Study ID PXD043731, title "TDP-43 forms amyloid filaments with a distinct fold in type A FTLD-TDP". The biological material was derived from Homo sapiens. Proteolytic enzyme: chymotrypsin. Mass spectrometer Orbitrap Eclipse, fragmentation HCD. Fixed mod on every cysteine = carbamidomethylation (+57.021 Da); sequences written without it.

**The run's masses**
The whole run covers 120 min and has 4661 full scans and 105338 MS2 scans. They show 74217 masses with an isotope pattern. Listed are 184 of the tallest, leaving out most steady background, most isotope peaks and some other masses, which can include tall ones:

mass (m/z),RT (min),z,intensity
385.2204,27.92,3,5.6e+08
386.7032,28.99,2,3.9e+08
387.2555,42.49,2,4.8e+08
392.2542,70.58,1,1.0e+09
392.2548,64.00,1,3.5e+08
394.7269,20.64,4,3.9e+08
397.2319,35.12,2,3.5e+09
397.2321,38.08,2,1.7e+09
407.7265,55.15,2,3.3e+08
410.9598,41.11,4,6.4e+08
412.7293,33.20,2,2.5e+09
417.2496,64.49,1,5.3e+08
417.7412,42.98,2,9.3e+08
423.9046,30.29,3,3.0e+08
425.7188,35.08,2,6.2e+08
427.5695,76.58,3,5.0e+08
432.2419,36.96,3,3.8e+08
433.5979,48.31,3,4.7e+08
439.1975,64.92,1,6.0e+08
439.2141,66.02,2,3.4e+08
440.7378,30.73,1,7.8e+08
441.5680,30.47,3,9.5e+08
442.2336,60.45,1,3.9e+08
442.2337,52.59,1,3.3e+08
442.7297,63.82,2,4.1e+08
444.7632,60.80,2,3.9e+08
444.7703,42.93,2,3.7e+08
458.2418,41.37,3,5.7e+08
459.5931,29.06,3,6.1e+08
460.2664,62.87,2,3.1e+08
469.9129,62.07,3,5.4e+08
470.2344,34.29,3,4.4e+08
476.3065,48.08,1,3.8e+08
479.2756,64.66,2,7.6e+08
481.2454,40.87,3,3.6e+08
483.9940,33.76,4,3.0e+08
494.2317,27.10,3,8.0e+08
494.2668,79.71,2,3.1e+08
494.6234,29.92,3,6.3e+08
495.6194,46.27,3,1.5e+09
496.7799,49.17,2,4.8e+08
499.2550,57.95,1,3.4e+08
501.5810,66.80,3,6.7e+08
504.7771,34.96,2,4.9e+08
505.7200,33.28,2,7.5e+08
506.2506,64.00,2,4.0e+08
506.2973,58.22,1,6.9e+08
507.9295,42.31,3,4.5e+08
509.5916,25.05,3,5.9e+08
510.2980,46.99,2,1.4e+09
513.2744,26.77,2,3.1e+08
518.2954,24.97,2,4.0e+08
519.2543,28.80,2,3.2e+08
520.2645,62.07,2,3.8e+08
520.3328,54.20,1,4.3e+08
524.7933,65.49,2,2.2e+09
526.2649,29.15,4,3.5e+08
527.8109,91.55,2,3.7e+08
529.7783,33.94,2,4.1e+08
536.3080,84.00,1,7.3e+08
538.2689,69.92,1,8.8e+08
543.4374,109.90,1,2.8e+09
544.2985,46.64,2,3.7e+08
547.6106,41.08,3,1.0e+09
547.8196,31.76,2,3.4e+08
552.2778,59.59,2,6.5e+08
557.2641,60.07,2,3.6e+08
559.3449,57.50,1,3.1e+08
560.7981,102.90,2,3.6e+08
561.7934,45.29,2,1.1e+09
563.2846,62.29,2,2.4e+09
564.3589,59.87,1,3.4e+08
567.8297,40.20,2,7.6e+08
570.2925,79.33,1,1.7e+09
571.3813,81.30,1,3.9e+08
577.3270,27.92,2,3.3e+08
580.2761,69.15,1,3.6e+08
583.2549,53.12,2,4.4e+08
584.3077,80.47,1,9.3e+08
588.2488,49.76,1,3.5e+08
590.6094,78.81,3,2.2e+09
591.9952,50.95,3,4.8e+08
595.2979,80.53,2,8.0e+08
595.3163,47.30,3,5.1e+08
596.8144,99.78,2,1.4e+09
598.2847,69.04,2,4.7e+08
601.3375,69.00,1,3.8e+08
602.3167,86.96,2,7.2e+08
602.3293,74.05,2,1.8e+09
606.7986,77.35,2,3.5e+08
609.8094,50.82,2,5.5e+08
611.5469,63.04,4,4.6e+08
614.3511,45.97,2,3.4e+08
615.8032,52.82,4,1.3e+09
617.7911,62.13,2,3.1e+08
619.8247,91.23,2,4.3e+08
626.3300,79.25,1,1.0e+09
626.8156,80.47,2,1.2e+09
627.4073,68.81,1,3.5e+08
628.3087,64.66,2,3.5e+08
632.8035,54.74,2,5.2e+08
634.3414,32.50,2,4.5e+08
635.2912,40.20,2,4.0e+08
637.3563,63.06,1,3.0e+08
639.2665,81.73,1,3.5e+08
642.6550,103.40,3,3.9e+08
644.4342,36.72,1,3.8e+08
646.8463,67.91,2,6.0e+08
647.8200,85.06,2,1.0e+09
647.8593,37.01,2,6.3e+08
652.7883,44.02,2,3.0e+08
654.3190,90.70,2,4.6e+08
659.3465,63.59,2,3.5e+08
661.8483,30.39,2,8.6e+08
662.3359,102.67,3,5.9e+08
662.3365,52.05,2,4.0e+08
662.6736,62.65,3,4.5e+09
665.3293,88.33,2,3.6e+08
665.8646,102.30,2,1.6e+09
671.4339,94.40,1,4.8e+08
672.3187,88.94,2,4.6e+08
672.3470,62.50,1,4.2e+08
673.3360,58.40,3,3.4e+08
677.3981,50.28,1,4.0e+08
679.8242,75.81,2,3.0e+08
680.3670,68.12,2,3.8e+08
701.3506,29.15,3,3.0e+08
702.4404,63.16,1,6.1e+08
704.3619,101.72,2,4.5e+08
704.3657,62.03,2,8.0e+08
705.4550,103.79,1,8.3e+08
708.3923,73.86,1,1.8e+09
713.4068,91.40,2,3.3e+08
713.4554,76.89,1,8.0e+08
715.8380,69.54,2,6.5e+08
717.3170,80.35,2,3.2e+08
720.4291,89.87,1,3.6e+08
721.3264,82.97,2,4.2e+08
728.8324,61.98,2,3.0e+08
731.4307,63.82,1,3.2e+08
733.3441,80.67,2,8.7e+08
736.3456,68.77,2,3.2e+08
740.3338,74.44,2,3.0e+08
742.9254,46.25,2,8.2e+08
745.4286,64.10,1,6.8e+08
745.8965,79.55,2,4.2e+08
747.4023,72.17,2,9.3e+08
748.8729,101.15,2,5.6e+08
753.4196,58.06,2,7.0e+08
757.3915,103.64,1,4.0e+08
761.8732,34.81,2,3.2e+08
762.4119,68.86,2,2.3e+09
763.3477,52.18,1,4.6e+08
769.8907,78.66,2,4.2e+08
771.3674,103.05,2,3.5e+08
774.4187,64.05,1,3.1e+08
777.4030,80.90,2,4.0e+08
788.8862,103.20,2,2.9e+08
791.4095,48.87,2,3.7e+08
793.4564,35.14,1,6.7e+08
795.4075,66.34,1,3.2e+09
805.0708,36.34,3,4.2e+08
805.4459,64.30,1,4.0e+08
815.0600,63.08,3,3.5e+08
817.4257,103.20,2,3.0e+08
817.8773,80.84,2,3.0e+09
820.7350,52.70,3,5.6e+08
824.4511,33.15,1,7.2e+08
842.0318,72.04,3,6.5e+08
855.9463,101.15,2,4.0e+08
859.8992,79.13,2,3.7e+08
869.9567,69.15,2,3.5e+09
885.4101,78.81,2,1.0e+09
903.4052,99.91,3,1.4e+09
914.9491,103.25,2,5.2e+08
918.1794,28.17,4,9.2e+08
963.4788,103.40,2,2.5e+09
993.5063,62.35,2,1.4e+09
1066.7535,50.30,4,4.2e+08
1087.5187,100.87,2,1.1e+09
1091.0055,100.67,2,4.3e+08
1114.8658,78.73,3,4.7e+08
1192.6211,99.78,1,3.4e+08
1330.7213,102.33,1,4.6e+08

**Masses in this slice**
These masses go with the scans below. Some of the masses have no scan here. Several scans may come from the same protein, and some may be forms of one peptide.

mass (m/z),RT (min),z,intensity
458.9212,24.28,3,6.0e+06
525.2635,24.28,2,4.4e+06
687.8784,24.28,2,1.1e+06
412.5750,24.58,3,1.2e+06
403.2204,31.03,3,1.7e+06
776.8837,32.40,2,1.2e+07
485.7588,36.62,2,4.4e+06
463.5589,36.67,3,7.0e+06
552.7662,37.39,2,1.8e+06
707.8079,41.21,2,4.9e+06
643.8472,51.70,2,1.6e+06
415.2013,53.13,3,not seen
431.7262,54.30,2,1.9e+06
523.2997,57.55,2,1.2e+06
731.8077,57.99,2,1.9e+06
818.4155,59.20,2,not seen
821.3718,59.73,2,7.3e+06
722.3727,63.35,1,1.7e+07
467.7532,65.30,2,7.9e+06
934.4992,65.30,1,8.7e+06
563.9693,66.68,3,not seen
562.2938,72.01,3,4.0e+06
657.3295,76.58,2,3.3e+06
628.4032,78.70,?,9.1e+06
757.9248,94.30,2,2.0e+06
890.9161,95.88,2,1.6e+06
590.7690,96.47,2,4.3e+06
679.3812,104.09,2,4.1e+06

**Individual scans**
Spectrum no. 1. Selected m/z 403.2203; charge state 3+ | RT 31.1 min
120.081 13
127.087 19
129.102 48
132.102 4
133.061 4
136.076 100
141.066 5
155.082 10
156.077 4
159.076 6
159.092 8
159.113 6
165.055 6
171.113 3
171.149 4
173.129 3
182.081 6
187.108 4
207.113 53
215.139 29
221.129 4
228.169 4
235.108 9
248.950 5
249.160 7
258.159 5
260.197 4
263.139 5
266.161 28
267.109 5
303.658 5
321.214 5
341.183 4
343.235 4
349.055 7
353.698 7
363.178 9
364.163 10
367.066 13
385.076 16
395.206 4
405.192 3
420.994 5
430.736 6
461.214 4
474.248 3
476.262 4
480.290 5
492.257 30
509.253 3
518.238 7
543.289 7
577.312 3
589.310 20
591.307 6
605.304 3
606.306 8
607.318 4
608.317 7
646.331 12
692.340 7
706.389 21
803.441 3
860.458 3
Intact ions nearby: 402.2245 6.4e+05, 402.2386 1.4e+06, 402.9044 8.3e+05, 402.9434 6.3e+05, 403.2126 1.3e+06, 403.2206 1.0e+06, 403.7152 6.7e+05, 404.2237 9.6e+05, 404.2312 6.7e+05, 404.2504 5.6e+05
Leading candidate: AYLGPPEHKPV
Conf.: 0.99
Close rivals: -
Fragment ions: {"136.076": "Imm-Y", "207.113": "a2", "215.139": "y2", "235.108": "b2", "343.235": "y3", "353.698": "y6++", "364.163": "int(PEH)", "395.206": "int(EHK)", "430.736": "y8++", "461.214": "int(PPEH)", "480.290": "y4", "492.257": "int(PEHK)", "589.310": "int(PPEHK)", "706.389": "y6", "803.441": "y7", "860.458": "y8"}

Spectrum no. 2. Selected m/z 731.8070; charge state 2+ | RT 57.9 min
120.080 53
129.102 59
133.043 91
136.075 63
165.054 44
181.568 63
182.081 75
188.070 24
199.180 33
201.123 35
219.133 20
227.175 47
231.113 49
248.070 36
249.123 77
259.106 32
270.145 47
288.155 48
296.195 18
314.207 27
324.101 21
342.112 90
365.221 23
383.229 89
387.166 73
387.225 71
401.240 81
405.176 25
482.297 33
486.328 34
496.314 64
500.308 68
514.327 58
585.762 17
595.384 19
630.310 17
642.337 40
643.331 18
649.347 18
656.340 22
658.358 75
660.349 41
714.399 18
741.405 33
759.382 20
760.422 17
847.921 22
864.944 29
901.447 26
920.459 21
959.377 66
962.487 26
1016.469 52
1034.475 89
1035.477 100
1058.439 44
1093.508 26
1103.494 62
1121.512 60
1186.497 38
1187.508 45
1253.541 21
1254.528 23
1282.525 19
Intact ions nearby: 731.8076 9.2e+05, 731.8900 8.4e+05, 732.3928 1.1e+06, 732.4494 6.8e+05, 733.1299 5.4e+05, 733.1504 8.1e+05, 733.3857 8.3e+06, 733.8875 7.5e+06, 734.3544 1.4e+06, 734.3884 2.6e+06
Leading candidate: EFQVRVCDSCY
Conf.: 0.99
Close rivals: -
Fragment ions: {"120.080": "Imm-F", "133.043": "Imm-C(cam)", "136.075": "Imm-Y", "182.081": "y1", "249.123": "a2", "259.106": "b2-H2O", "324.101": "y2-H2O", "342.112": "y2", "387.166": "b3-H2O", "405.176": "b3", "642.337": "b5-H2O", "643.331": "b5-NH3", "660.349": "b5", "741.405": "b6-H2O", "901.447": "b7-H2O", "959.377": "y7", "1016.469": "b8-H2O", "1034.475": "b8", "1035.477": "b8 isotope", "1058.439": "y8", "1093.508": "a9", "1103.494": "b9-H2O", "1121.512": "b9", "1186.497": "y9", "1187.508": "y9 isotope"}

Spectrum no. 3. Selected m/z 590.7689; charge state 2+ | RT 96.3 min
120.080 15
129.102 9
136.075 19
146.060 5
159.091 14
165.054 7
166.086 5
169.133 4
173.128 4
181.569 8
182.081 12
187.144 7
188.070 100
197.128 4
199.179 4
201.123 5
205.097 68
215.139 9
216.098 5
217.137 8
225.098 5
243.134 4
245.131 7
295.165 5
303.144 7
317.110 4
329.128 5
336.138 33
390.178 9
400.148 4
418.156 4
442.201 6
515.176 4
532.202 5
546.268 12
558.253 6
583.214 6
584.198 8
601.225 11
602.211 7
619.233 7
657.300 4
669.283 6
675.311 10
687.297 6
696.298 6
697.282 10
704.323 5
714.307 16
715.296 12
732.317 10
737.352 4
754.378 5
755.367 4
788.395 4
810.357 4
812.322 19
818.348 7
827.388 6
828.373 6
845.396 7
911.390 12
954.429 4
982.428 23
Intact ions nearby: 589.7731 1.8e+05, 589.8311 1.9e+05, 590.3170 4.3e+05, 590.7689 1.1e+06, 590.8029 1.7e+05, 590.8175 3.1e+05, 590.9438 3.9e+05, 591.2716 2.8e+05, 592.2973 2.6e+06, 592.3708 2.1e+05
Leading candidate: SGASDNSIIMW
Conf.: 0.99
Close rivals: -
Fragment ions: {"159.091": "Imm-W", "205.097": "y1", "216.098": "b3", "317.110": "int(SDN)", "336.138": "y2", "400.148": "b5-H2O", "418.156": "b5", "515.176": "b6-NH3", "532.202": "b6", "601.225": "b7-H2O", "602.211": "b7-NH3", "619.233": "b7", "704.323": "a8", "714.307": "b8-H2O", "715.296": "b8-NH3", "732.317": "b8", "827.388": "b9-H2O", "828.373": "b9-NH3", "845.396": "b9"}

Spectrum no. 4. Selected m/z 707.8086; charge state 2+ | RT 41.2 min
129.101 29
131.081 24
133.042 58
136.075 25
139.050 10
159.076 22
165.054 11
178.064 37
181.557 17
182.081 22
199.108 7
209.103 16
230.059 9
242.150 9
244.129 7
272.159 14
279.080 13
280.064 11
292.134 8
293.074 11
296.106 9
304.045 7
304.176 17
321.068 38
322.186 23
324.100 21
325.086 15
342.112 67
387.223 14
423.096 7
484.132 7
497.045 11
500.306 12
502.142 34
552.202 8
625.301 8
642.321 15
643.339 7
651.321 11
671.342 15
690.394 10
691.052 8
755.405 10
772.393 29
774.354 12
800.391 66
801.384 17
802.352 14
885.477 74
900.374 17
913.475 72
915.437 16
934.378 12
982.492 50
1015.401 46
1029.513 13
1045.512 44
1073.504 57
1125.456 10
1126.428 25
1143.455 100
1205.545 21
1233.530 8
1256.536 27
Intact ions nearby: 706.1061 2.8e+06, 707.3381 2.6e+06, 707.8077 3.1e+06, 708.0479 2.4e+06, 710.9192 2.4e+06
Leading candidate: SAIQDREICCY
Conf.: 0.99
Close rivals: -
Fragment ions: {"131.081": "a2", "133.042": "Imm-C(cam)", "136.075": "Imm-Y", "159.076": "b2", "182.081": "y1", "242.150": "int(IQ)", "272.159": "b3", "293.074": "int(CC-CO)", "321.068": "int(CC)", "324.100": "y2-H2O", "342.112": "y2", "484.132": "y3-H2O", "502.142": "y3", "671.342": "b6", "772.393": "a7", "800.391": "b7", "885.477": "a8", "900.374": "y6", "913.475": "b8", "1015.401": "y7", "1045.512": "a9", "1073.504": "b9", "1125.456": "y8-H2O", "1126.428": "y8-NH3", "1143.455": "y8", "1205.545": "a10", "1233.530": "b10", "1256.536": "y9"}

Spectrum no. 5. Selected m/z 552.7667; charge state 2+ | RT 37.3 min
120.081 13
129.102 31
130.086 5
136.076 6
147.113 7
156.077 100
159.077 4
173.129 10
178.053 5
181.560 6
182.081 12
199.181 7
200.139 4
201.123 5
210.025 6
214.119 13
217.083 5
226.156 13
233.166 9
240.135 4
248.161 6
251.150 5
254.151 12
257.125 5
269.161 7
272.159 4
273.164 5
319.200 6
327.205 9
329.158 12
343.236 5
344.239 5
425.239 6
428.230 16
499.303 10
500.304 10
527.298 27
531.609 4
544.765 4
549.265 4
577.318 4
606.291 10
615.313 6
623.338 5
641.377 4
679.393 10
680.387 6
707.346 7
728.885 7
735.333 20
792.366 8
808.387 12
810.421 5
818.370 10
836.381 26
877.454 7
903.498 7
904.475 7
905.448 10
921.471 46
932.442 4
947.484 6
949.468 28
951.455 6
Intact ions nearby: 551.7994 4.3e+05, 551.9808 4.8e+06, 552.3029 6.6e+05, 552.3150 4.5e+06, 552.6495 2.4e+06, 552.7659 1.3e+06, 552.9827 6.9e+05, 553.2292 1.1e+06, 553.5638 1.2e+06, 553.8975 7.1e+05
Leading candidate: RNMFGETLH
Conf.: 0.99
Close rivals: -
Fragment ions: {"120.081": "Imm-F", "156.077": "y1", "269.161": "y2", "549.265": "b4", "606.291": "b5", "735.333": "b6", "808.387": "a7", "818.370": "b7-H2O", "836.381": "b7", "921.471": "a8", "932.442": "b8-NH3", "949.468": "b8"}

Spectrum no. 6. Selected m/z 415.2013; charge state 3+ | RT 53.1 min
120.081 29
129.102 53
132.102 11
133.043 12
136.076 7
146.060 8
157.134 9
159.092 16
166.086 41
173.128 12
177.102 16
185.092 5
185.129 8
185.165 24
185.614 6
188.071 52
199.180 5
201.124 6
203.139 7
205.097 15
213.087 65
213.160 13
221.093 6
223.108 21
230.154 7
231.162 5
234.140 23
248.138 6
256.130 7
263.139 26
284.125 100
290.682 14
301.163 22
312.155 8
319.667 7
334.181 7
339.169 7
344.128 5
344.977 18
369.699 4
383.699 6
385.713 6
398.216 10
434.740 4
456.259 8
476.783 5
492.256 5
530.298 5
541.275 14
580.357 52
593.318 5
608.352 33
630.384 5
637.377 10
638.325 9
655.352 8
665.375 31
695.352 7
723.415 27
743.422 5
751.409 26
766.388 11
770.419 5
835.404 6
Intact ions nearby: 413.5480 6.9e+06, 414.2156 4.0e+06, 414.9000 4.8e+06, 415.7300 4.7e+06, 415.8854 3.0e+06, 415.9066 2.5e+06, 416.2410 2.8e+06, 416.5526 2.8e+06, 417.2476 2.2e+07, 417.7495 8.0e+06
Leading candidate: unknown

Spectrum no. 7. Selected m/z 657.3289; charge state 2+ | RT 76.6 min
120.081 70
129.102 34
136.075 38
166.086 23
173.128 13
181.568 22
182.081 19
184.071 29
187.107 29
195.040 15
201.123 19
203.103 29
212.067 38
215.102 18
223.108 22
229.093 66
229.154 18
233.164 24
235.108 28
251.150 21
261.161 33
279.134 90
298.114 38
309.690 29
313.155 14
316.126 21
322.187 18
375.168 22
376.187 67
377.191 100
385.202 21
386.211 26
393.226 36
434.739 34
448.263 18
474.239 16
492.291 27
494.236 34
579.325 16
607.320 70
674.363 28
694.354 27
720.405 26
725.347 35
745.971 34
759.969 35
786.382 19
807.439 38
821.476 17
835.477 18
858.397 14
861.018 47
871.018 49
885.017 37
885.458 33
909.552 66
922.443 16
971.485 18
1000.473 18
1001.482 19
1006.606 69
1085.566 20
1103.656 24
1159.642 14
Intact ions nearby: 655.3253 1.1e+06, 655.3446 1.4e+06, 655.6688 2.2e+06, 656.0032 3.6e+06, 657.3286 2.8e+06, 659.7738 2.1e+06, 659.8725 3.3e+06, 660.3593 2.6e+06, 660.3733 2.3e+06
Leading candidate: NNSLDVAAHLPY
Conf.: 0.99
Close rivals: -
Fragment ions: {"136.075": "Imm-Y", "182.081": "y1", "212.067": "b2-NH3", "229.093": "b2", "279.134": "y2", "298.114": "b3-H2O", "316.126": "b3", "885.458": "y8", "922.443": "b9", "1085.566": "y10"}

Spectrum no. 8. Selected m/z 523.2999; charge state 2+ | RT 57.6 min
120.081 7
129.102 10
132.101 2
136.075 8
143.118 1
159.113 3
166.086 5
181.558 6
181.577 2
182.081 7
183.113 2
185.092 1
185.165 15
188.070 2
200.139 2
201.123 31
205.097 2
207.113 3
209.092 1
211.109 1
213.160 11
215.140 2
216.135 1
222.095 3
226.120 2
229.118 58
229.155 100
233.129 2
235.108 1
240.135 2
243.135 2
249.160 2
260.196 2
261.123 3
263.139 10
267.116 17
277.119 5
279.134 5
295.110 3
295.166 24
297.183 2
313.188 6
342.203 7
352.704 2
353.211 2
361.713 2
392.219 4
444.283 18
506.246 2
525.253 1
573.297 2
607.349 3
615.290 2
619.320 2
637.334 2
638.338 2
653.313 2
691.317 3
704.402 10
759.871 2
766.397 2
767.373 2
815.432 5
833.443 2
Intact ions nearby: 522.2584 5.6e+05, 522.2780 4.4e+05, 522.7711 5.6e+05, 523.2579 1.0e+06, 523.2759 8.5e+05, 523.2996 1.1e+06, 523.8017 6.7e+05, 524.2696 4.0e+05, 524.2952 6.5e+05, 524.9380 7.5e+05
Leading candidate: VLEPYPSKL
Conf.: 0.99
Close rivals: -
Fragment ions: {"132.101": "y1", "136.075": "Imm-Y", "185.165": "a2", "213.160": "b2", "260.196": "y2", "295.166": "y5-H2O++", "313.188": "int(PSK)", "342.203": "b3", "352.704": "y6++", "444.283": "y4", "607.349": "y5", "704.402": "y6", "815.432": "y7-H2O", "833.443": "y7"}

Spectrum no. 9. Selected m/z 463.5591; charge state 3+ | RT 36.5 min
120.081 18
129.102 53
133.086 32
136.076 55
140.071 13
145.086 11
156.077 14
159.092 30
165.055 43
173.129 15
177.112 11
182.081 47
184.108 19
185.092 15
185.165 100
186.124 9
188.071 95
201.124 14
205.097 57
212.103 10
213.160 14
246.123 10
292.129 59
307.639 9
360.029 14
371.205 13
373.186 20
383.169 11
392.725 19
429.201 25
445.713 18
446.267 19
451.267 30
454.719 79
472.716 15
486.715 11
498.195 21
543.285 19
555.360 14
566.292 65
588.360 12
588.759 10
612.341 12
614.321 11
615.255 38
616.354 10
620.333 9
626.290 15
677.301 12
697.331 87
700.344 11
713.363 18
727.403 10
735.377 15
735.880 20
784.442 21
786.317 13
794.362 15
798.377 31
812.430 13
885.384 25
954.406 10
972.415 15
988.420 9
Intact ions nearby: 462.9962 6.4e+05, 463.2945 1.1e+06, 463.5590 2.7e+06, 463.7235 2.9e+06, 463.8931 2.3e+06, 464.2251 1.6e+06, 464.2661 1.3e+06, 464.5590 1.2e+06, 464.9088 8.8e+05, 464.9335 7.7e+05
Leading candidate: VISTGHDKCVSW
Conf.: 0.90
Close rivals: -
Fragment ions: {"159.092": "Imm-W", "185.165": "a2", "205.097": "y1", "213.160": "b2", "292.129": "y2", "373.186": "y3-H2O", "588.759": "y10++"}

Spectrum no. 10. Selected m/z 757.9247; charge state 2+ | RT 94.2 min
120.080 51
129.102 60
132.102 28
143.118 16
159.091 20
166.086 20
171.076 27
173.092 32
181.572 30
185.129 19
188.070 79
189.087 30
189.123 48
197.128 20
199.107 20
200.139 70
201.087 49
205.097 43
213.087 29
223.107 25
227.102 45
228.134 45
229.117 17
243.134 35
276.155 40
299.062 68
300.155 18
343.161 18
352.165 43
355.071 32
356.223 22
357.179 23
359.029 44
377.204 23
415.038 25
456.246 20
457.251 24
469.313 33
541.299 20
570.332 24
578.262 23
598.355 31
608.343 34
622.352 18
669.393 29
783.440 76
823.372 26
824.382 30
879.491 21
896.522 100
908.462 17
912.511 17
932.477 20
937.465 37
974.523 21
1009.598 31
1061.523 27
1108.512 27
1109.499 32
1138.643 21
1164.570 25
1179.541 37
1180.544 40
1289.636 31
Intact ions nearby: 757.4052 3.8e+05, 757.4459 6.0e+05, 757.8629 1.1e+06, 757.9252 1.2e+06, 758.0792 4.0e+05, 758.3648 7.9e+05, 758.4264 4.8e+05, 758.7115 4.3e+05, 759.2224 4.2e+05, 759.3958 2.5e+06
Leading candidate: NLKIEGQLLETSGL
Conf.: 0.99
Close rivals: -
Fragment ions: {"132.102": "y1", "189.123": "y2", "200.139": "a2", "228.134": "b2", "276.155": "y3", "300.155": "int(IEG)", "377.204": "y4", "469.313": "b4", "598.355": "b5", "783.440": "b7", "879.491": "b8-NH3", "896.522": "b8", "1009.598": "b9", "1138.643": "b10"}

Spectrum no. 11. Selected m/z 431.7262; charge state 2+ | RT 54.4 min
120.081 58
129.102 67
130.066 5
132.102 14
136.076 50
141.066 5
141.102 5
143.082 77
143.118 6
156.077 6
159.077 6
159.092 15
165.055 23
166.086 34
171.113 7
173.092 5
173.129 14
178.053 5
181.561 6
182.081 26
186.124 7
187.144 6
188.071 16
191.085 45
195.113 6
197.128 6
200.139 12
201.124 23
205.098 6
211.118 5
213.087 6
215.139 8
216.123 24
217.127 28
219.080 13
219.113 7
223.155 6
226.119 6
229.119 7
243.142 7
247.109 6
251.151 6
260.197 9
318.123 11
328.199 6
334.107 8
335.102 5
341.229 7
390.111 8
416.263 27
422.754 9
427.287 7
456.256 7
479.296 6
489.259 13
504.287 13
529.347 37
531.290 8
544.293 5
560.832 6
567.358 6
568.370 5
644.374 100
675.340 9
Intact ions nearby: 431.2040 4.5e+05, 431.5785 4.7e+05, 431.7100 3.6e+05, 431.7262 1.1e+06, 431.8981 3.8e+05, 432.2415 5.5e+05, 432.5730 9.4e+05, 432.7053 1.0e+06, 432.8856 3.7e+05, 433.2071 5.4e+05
Leading candidate: SMDIARGL
Conf.: 0.95
Close rivals: -
Fragment ions: {"132.102": "y1", "171.113": "y2-H2O", "191.085": "a2", "219.080": "b2", "328.199": "y3-NH3", "334.107": "b3", "341.229": "int(IAR)", "416.263": "y4", "456.256": "int(DIAR)", "529.347": "y5", "644.374": "y6"}

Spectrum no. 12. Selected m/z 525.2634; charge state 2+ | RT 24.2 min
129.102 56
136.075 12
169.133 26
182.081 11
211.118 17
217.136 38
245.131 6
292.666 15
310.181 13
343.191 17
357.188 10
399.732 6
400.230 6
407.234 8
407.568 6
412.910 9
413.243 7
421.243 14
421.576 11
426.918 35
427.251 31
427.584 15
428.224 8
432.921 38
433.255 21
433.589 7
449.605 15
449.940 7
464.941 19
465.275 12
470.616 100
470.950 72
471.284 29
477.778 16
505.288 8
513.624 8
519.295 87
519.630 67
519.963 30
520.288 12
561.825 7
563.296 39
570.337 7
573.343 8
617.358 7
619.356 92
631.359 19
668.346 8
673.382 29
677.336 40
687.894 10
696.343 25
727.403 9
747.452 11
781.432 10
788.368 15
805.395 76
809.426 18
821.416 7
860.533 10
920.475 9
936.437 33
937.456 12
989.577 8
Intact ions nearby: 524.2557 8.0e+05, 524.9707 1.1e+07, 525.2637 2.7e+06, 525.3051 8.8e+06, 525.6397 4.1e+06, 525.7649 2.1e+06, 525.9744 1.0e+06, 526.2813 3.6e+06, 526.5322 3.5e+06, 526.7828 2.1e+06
Leading candidate: IMQNPRQY
Conf.: 0.99
Close rivals: -
Fragment ions: {"136.075": "Imm-Y", "182.081": "y1", "217.136": "a2", "245.131": "b2", "563.296": "y4", "677.336": "y5", "788.368": "y6-NH3", "805.395": "y6", "936.437": "y7"}

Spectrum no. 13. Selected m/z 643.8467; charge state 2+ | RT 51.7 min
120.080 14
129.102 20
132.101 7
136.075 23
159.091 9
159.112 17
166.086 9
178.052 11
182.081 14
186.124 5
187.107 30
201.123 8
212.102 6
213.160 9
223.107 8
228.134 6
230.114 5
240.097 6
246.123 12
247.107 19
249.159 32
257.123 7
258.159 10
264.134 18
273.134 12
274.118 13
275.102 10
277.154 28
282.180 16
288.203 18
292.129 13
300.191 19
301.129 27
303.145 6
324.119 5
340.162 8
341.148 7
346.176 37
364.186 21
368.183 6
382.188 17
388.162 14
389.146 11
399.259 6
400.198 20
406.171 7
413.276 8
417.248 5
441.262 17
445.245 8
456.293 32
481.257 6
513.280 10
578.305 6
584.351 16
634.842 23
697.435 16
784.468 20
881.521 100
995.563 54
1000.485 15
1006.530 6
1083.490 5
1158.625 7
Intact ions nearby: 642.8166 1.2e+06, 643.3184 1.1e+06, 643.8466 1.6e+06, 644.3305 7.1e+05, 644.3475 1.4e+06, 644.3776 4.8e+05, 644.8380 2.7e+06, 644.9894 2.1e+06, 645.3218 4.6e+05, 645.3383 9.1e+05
Leading candidate: QYNPSLQPRAL
Conf.: 0.99
Close rivals: -
Fragment ions: {"132.101": "y1", "136.075": "Imm-Y", "201.123": "int(SL)", "212.102": "int(NP)", "264.134": "a2", "274.118": "b2-H2O", "275.102": "b2-NH3", "292.129": "b2", "388.162": "b3-H2O", "389.146": "b3-NH3", "406.171": "b3", "441.262": "y8++", "456.293": "y4", "584.351": "y5", "634.842": "precursor-H2O++", "697.435": "y6", "784.468": "y7", "881.521": "y8", "995.563": "y9", "1158.625": "y10"}

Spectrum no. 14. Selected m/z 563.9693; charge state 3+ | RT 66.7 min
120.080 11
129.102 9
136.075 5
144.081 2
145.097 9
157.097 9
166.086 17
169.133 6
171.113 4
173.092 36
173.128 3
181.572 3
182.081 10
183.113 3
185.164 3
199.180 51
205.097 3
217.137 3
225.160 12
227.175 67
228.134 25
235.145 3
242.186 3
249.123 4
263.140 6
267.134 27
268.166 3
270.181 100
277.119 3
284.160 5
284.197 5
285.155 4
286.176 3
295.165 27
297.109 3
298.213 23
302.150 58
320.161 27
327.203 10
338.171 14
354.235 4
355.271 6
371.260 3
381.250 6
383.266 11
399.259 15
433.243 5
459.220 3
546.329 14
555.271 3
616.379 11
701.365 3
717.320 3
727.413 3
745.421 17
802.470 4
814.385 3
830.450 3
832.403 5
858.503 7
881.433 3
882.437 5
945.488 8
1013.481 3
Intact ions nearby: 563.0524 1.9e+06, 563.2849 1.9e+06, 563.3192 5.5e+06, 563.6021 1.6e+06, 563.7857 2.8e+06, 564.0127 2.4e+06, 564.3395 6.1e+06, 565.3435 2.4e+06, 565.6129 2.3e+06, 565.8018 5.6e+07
Leading candidate: QKANDQFLESQRLL
Conf.: 0.60
Close rivals: none of these [0.40]
Fragment ions: {"120.080": "b2-H2O++", "227.175": "y2-H2O", "616.379": "y5", "727.413": "y6-H2O", "745.421": "y6", "814.385": "b7-H2O", "832.403": "b7", "858.503": "y7", "945.488": "b8"}

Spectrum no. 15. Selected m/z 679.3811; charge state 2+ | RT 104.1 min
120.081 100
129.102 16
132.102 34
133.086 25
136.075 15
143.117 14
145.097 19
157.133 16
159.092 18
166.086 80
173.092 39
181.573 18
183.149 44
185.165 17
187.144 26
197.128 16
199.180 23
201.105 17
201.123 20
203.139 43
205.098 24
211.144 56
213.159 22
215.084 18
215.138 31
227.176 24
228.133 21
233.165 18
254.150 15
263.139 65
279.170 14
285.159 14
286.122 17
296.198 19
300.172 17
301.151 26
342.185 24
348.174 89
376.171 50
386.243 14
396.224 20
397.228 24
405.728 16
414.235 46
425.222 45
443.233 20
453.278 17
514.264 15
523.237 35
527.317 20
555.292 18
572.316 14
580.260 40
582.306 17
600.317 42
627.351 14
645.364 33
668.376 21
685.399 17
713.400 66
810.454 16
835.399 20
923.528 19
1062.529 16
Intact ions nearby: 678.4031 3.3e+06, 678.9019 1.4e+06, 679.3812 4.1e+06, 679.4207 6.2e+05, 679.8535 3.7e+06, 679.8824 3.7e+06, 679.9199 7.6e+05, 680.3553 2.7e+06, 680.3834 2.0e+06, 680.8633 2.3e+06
Leading candidate: ITGAALWPIMTAL
Conf.: 0.99
Close rivals: -
Fragment ions: {"132.102": "y1", "159.092": "Imm-W", "187.144": "a2", "197.128": "b2-H2O", "203.139": "y2", "215.138": "b2", "254.150": "b3-H2O", "301.151": "int(TGAA)", "342.185": "int(PIM)", "396.224": "b5-H2O", "414.235": "b5", "443.233": "int(PIMT)", "527.317": "b6", "627.351": "y6-H2O", "645.364": "y6", "685.399": "a7", "713.400": "b7", "810.454": "b8", "923.528": "b9"}

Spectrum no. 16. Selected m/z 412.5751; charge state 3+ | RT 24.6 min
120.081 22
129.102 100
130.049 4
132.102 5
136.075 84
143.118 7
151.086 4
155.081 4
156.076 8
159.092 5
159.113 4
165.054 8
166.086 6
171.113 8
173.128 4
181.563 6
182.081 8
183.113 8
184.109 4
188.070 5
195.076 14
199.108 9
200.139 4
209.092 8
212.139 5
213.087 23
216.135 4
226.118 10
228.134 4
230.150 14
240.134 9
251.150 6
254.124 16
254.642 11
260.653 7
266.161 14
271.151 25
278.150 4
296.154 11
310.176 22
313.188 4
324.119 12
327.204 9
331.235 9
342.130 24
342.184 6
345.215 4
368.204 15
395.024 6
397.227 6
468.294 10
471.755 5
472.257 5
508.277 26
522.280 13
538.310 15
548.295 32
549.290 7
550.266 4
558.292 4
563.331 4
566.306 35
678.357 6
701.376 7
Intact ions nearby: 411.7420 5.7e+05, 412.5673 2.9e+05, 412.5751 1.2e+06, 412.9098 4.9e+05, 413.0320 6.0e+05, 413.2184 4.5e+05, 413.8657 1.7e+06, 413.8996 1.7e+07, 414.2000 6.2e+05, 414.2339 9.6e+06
Leading candidate: LNKDSPLHKAL
Conf.: 0.90
Close rivals: -
Fragment ions: {"132.102": "y1", "200.139": "a2", "228.134": "b2", "331.235": "y3", "468.294": "y4", "558.292": "b5"}

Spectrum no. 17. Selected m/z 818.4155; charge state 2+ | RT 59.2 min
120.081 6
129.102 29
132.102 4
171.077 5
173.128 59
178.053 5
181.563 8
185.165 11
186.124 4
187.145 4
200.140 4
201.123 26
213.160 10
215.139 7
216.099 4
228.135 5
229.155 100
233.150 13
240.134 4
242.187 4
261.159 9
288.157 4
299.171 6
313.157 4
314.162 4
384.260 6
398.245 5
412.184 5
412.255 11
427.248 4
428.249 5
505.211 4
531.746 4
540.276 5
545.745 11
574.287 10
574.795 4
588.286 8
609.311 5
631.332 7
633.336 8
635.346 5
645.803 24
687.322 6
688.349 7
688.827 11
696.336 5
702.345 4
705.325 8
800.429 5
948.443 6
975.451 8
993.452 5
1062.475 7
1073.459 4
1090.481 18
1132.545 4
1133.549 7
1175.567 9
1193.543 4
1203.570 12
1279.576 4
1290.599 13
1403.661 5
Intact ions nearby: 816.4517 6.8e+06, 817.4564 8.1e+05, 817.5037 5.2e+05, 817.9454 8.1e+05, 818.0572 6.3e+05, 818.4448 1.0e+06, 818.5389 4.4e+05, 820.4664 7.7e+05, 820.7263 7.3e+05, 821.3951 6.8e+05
Leading candidate: SISCKEKDNIDITL
Conf.: 0.99
Close rivals: -
Fragment ions: {"132.102": "y1", "173.128": "a2", "201.123": "b2", "215.139": "y2-H2O", "233.150": "y2", "288.157": "b3", "531.746": "b9++", "588.286": "b10++", "645.803": "b11++", "687.322": "b6-H2O", "702.345": "b12++", "705.325": "b6", "948.443": "b8", "1062.475": "b9", "1175.567": "b10", "1290.599": "b11"}

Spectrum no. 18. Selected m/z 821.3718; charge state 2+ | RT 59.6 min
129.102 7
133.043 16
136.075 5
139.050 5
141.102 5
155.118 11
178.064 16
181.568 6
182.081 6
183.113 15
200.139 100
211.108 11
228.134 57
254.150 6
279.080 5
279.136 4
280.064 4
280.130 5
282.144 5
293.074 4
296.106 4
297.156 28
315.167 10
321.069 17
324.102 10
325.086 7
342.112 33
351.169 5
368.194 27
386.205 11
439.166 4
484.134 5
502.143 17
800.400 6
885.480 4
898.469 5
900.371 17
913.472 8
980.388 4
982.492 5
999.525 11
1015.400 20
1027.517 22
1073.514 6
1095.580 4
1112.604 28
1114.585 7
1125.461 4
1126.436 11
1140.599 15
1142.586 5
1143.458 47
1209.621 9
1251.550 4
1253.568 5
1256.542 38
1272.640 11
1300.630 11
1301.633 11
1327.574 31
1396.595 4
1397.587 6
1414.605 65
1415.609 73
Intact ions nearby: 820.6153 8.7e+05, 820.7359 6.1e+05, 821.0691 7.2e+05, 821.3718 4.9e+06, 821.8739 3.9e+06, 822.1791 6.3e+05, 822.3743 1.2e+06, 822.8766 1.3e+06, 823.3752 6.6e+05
Relative to scan 4, the neutral mass is about 227.13 Da heavier. The peaks in common include that scan's y1, y2, y3, y6, y7, y8 and y9. Shifted by that mass: scan 4's b2 to 386.205 (b4 here), b6 to 898.469 (b8 here), b7 to 1027.517 (b9 here), b8 to 1140.599 (b10 here), b9 to 1300.630 (b11 here).
Leading candidate: NLSAIQDREICCY
Conf.: 0.99
Close rivals: -
Fragment ions: {"133.043": "Imm-C(cam)", "136.075": "Imm-Y", "182.081": "y1", "200.139": "a2", "211.108": "b2-NH3", "228.134": "b2", "293.074": "int(CC-CO)", "297.156": "b3-H2O", "315.167": "b3", "321.069": "int(CC)", "324.102": "y2-H2O", "342.112": "y2", "368.194": "b4-H2O", "386.205": "b4", "484.134": "y3-H2O", "502.143": "y3", "898.469": "b8", "900.371": "y6", "999.525": "a9", "1015.400": "y7", "1027.517": "b9", "1112.604": "a10", "1126.436": "y8-NH3", "1140.599": "b10", "1143.458": "y8", "1256.542": "y9", "1272.640": "a11", "1300.630": "b11", "1301.633": "b11 isotope", "1327.574": "y10", "1396.595": "y11-H2O", "1397.587": "y11-NH3", "1414.605": "y11", "1415.609": "y11 isotope"}

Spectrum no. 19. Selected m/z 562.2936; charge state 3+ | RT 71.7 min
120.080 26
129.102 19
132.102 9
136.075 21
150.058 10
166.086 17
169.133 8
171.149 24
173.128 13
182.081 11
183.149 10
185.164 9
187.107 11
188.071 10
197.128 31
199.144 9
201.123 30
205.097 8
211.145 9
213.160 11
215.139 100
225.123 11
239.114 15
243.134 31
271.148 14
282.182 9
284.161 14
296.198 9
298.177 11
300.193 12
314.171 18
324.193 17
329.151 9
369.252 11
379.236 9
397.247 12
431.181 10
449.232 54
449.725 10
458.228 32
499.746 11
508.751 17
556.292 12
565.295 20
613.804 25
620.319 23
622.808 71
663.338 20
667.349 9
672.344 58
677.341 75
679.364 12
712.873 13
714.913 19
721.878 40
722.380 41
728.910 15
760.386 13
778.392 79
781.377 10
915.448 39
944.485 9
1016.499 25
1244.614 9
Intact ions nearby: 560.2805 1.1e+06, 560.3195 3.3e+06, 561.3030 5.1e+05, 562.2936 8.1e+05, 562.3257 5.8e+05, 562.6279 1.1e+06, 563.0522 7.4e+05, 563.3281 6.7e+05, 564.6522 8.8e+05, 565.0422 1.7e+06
Leading candidate: EIVVDLTHTGPSNRF
Conf.: 0.99
Close rivals: -
Fragment ions: {"120.080": "Imm-F", "166.086": "y1", "171.149": "int(VV-CO)", "185.164": "int(IV-CO)", "199.144": "int(VV)", "213.160": "int(IV)", "215.139": "a2", "225.123": "b2-H2O", "239.114": "int(TH)", "243.134": "b2", "314.171": "int(VVD)", "324.193": "b3-H2O", "458.228": "y8++", "499.746": "y9-H2O++", "508.751": "y9++", "565.295": "y10++", "613.804": "y11-H2O++", "620.319": "y5", "622.808": "y11++", "663.338": "y12-H2O++", "672.344": "y12++", "677.341": "y6", "712.873": "y13-H2O++", "721.878": "y13++", "722.380": "y13++ isotope", "778.392": "y7", "915.448": "y8", "1016.499": "y9", "1244.614": "y11"}

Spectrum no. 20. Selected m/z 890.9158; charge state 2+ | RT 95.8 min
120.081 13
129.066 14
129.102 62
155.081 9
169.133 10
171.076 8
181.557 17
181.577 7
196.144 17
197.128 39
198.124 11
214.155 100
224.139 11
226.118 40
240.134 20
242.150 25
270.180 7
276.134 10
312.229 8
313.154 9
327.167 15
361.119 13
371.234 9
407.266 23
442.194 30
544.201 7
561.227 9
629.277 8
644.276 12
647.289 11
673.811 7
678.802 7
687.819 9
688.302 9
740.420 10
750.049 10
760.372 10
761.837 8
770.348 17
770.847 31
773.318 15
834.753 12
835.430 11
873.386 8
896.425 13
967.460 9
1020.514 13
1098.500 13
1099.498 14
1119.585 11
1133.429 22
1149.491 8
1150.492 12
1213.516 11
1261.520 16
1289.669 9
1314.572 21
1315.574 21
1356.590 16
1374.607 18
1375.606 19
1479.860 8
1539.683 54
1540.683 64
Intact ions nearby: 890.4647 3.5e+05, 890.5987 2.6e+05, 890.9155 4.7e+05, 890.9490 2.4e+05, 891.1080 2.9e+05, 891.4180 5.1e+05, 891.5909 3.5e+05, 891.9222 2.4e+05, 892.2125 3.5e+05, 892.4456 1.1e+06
Leading candidate: QIPQTDMAECAEKLF
Conf.: 0.99
Close rivals: -
Fragment ions: {"120.081": "Imm-F", "214.155": "a2", "224.139": "b2-H2O", "242.150": "b2", "327.167": "int(PQT)", "361.119": "int(AEC)", "407.266": "y3", "442.194": "int(PQTD)", "644.276": "int(PQTDMA)", "761.837": "y13-NH3++", "770.348": "y13++", "770.847": "y13++ isotope", "896.425": "y7", "967.460": "y8", "1098.500": "y9", "1099.498": "y9 isotope", "1213.516": "y10", "1314.572": "y11", "1315.574": "y11 isotope", "1539.683": "y13", "1540.683": "y13 isotope"}

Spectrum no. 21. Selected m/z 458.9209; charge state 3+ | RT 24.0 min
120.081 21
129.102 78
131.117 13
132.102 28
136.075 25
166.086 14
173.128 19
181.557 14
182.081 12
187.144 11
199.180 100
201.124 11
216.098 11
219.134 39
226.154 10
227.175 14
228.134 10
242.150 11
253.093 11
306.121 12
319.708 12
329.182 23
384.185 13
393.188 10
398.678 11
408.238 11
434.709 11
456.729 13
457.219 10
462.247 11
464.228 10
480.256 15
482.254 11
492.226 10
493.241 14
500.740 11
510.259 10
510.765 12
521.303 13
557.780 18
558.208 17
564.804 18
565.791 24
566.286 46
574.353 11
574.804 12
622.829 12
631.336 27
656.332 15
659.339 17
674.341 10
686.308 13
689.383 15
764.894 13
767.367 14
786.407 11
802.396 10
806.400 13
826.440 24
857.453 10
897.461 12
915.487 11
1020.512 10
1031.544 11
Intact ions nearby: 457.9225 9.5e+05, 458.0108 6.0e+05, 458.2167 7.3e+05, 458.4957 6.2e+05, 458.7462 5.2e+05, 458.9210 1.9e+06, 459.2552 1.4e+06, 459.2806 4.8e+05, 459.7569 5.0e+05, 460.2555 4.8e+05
Leading candidate: LLQGHHDKVQSL
Conf.: 0.99
Close rivals: -
Fragment ions: {"132.102": "y1", "199.180": "a2", "201.124": "y2-H2O", "219.134": "y2", "227.175": "b2", "329.182": "y3-H2O", "480.256": "int(HDKV)", "482.254": "y8++", "510.765": "y9++", "565.791": "y10-H2O++", "574.353": "y5", "631.336": "y11++", "689.383": "y6", "826.440": "y7", "1020.512": "y9"}

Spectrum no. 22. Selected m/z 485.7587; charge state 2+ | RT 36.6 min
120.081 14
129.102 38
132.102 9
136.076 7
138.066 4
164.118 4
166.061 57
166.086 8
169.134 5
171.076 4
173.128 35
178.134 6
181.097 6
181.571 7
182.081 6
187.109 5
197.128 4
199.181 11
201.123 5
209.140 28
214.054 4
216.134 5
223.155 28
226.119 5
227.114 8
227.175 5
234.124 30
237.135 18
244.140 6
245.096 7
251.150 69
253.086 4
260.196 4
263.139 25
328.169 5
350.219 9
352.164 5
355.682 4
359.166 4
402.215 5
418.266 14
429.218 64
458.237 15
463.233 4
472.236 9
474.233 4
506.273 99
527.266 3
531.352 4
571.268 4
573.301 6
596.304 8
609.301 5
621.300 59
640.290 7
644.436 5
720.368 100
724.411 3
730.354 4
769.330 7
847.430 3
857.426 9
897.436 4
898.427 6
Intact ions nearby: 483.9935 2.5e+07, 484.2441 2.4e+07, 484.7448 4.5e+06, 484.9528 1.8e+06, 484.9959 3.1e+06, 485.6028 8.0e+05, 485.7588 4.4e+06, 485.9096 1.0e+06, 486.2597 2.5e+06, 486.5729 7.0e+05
Leading candidate: IHVDSRPF
Conf.: 0.98
Close rivals: -
Fragment ions: {"120.081": "Imm-F", "166.086": "y1", "209.140": "int(HV-CO)", "223.155": "a2", "237.135": "int(HV)", "244.140": "int(SR)", "251.150": "b2", "263.139": "y2", "350.219": "b3", "352.164": "int(HVD)", "359.166": "int(DSR)", "402.215": "y3-NH3", "429.218": "y7++", "458.237": "int(VDSR)", "506.273": "y4", "621.300": "y5", "720.368": "y6", "857.426": "y7"}

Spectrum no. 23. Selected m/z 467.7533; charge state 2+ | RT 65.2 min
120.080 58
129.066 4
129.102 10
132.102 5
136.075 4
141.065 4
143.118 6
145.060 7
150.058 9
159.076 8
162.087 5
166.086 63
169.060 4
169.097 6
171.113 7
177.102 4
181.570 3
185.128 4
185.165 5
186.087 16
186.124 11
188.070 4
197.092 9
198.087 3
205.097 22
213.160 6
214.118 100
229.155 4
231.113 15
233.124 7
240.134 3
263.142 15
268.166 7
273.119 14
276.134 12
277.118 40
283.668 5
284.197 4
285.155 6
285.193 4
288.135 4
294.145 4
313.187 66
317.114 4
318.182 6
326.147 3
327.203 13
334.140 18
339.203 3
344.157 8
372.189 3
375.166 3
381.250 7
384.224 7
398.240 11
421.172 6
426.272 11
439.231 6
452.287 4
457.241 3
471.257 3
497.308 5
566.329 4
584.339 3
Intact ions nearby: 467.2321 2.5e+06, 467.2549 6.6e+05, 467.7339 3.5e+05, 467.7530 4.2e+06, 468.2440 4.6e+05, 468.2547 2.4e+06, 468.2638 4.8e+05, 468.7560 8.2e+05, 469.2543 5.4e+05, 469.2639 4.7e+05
Leading candidate: VNVIASGQF
Conf.: 0.99
Close rivals: -
Fragment ions: {"120.080": "Imm-F", "141.065": "int(AS-H2O)", "145.060": "int(SG)", "159.076": "int(AS)", "166.086": "y1", "185.128": "int(IA)", "185.165": "int(VI-CO)", "186.087": "int(GQ)", "186.124": "a2", "197.092": "b2-NH3", "213.160": "int(VI)", "214.118": "b2", "273.119": "int(SGQ)", "276.134": "y2-H2O", "277.118": "y2-NH3", "284.197": "int(VIA)", "285.193": "a3", "294.145": "y2", "313.187": "b3", "327.203": "int(NVI)", "334.140": "y3-NH3", "344.157": "int(ASGQ)", "398.240": "int(NVIA)", "421.172": "y4-NH3", "426.272": "b4", "497.308": "b5", "566.329": "b6-H2O", "584.339": "b6"}

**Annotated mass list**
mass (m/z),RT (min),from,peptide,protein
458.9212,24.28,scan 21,LLQGHHDKVQSL,WDFY1
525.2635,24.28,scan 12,IMQNPRQY,RPS18
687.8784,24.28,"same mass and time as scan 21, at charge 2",LLQGHHDKVQSL,WDFY1
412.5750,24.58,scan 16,LNKDSPLHKAL,NF1
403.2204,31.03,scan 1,AYLGPPEHKPV,NF1
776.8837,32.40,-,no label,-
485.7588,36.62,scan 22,IHVDSRPF,G6PC3
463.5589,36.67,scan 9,VISTGHDKCVSW,WDFY1
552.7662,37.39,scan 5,RNMFGETLH,NF1
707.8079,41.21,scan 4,SAIQDREICCY,ARL8A (or a close relative)
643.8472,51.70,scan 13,QYNPSLQPRAL,NF1
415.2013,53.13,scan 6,no label,-
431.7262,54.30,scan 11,SMDIARGL,WDFY1
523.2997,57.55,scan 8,VLEPYPSKL,LARS1
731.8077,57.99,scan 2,EFQVRVCDSCY,WDFY1
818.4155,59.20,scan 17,SISCKEKDNIDITL,ARL8A (or a close relative)
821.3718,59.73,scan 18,NLSAIQDREICCY,ARL8A (or a close relative)
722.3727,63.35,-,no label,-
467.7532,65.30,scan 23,VNVIASGQF,ARL8A (or a close relative)
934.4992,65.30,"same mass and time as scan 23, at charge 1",VNVIASGQF,ARL8A (or a close relative)
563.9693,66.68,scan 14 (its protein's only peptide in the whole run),QKANDQFLESQRLL (uncertain),"RABEP1, if the peptide is right (rests on one peptide)"
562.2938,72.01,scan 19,EIVVDLTHTGPSNRF,NF1
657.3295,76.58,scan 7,NNSLDVAAHLPY,NF1
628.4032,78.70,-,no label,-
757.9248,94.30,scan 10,NLKIEGQLLETSGL,NF1
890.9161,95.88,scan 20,QIPQTDMAECAEKLF,NF1
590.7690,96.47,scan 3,SGASDNSIIMW,WDFY1
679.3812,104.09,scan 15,ITGAALWPIMTAL,G6PC3

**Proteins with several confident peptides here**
- Scans 1, 5, 7, 10, 13, 16, 19 and 20: 8 peptides of Neurofibromin (NF1, P21359). These scans cover residues 236-250, 440-448, 1544-1554, 1640-1654, 1885-1898, 2091-2102, 2239-2249 and 2305-2315 of its 2839 residues.
- Scans 2, 3, 9, 11 and 21: 5 peptides of WD repeat and FYVE domain-containing protein 1 (WDFY1, Q8IWB7). These scans cover residues 129-140, 216-226, 237-248, 338-348 and 373-380 of its 410 residues.
- Scans 4, 17, 18 and 23: 4 peptides of ADP-ribosylation factor-like protein 8A (ARL8A, Q96BM9). These scans cover residues 37-45 and 148-174 of its 186 residues. Each could also come from a close relative.
- Scans 15 and 22: 2 peptides of Glucose-6-phosphatase 3 (G6PC3, Q9BUM1). These scans cover residues 117-129 and 241-248 of its 346 residues.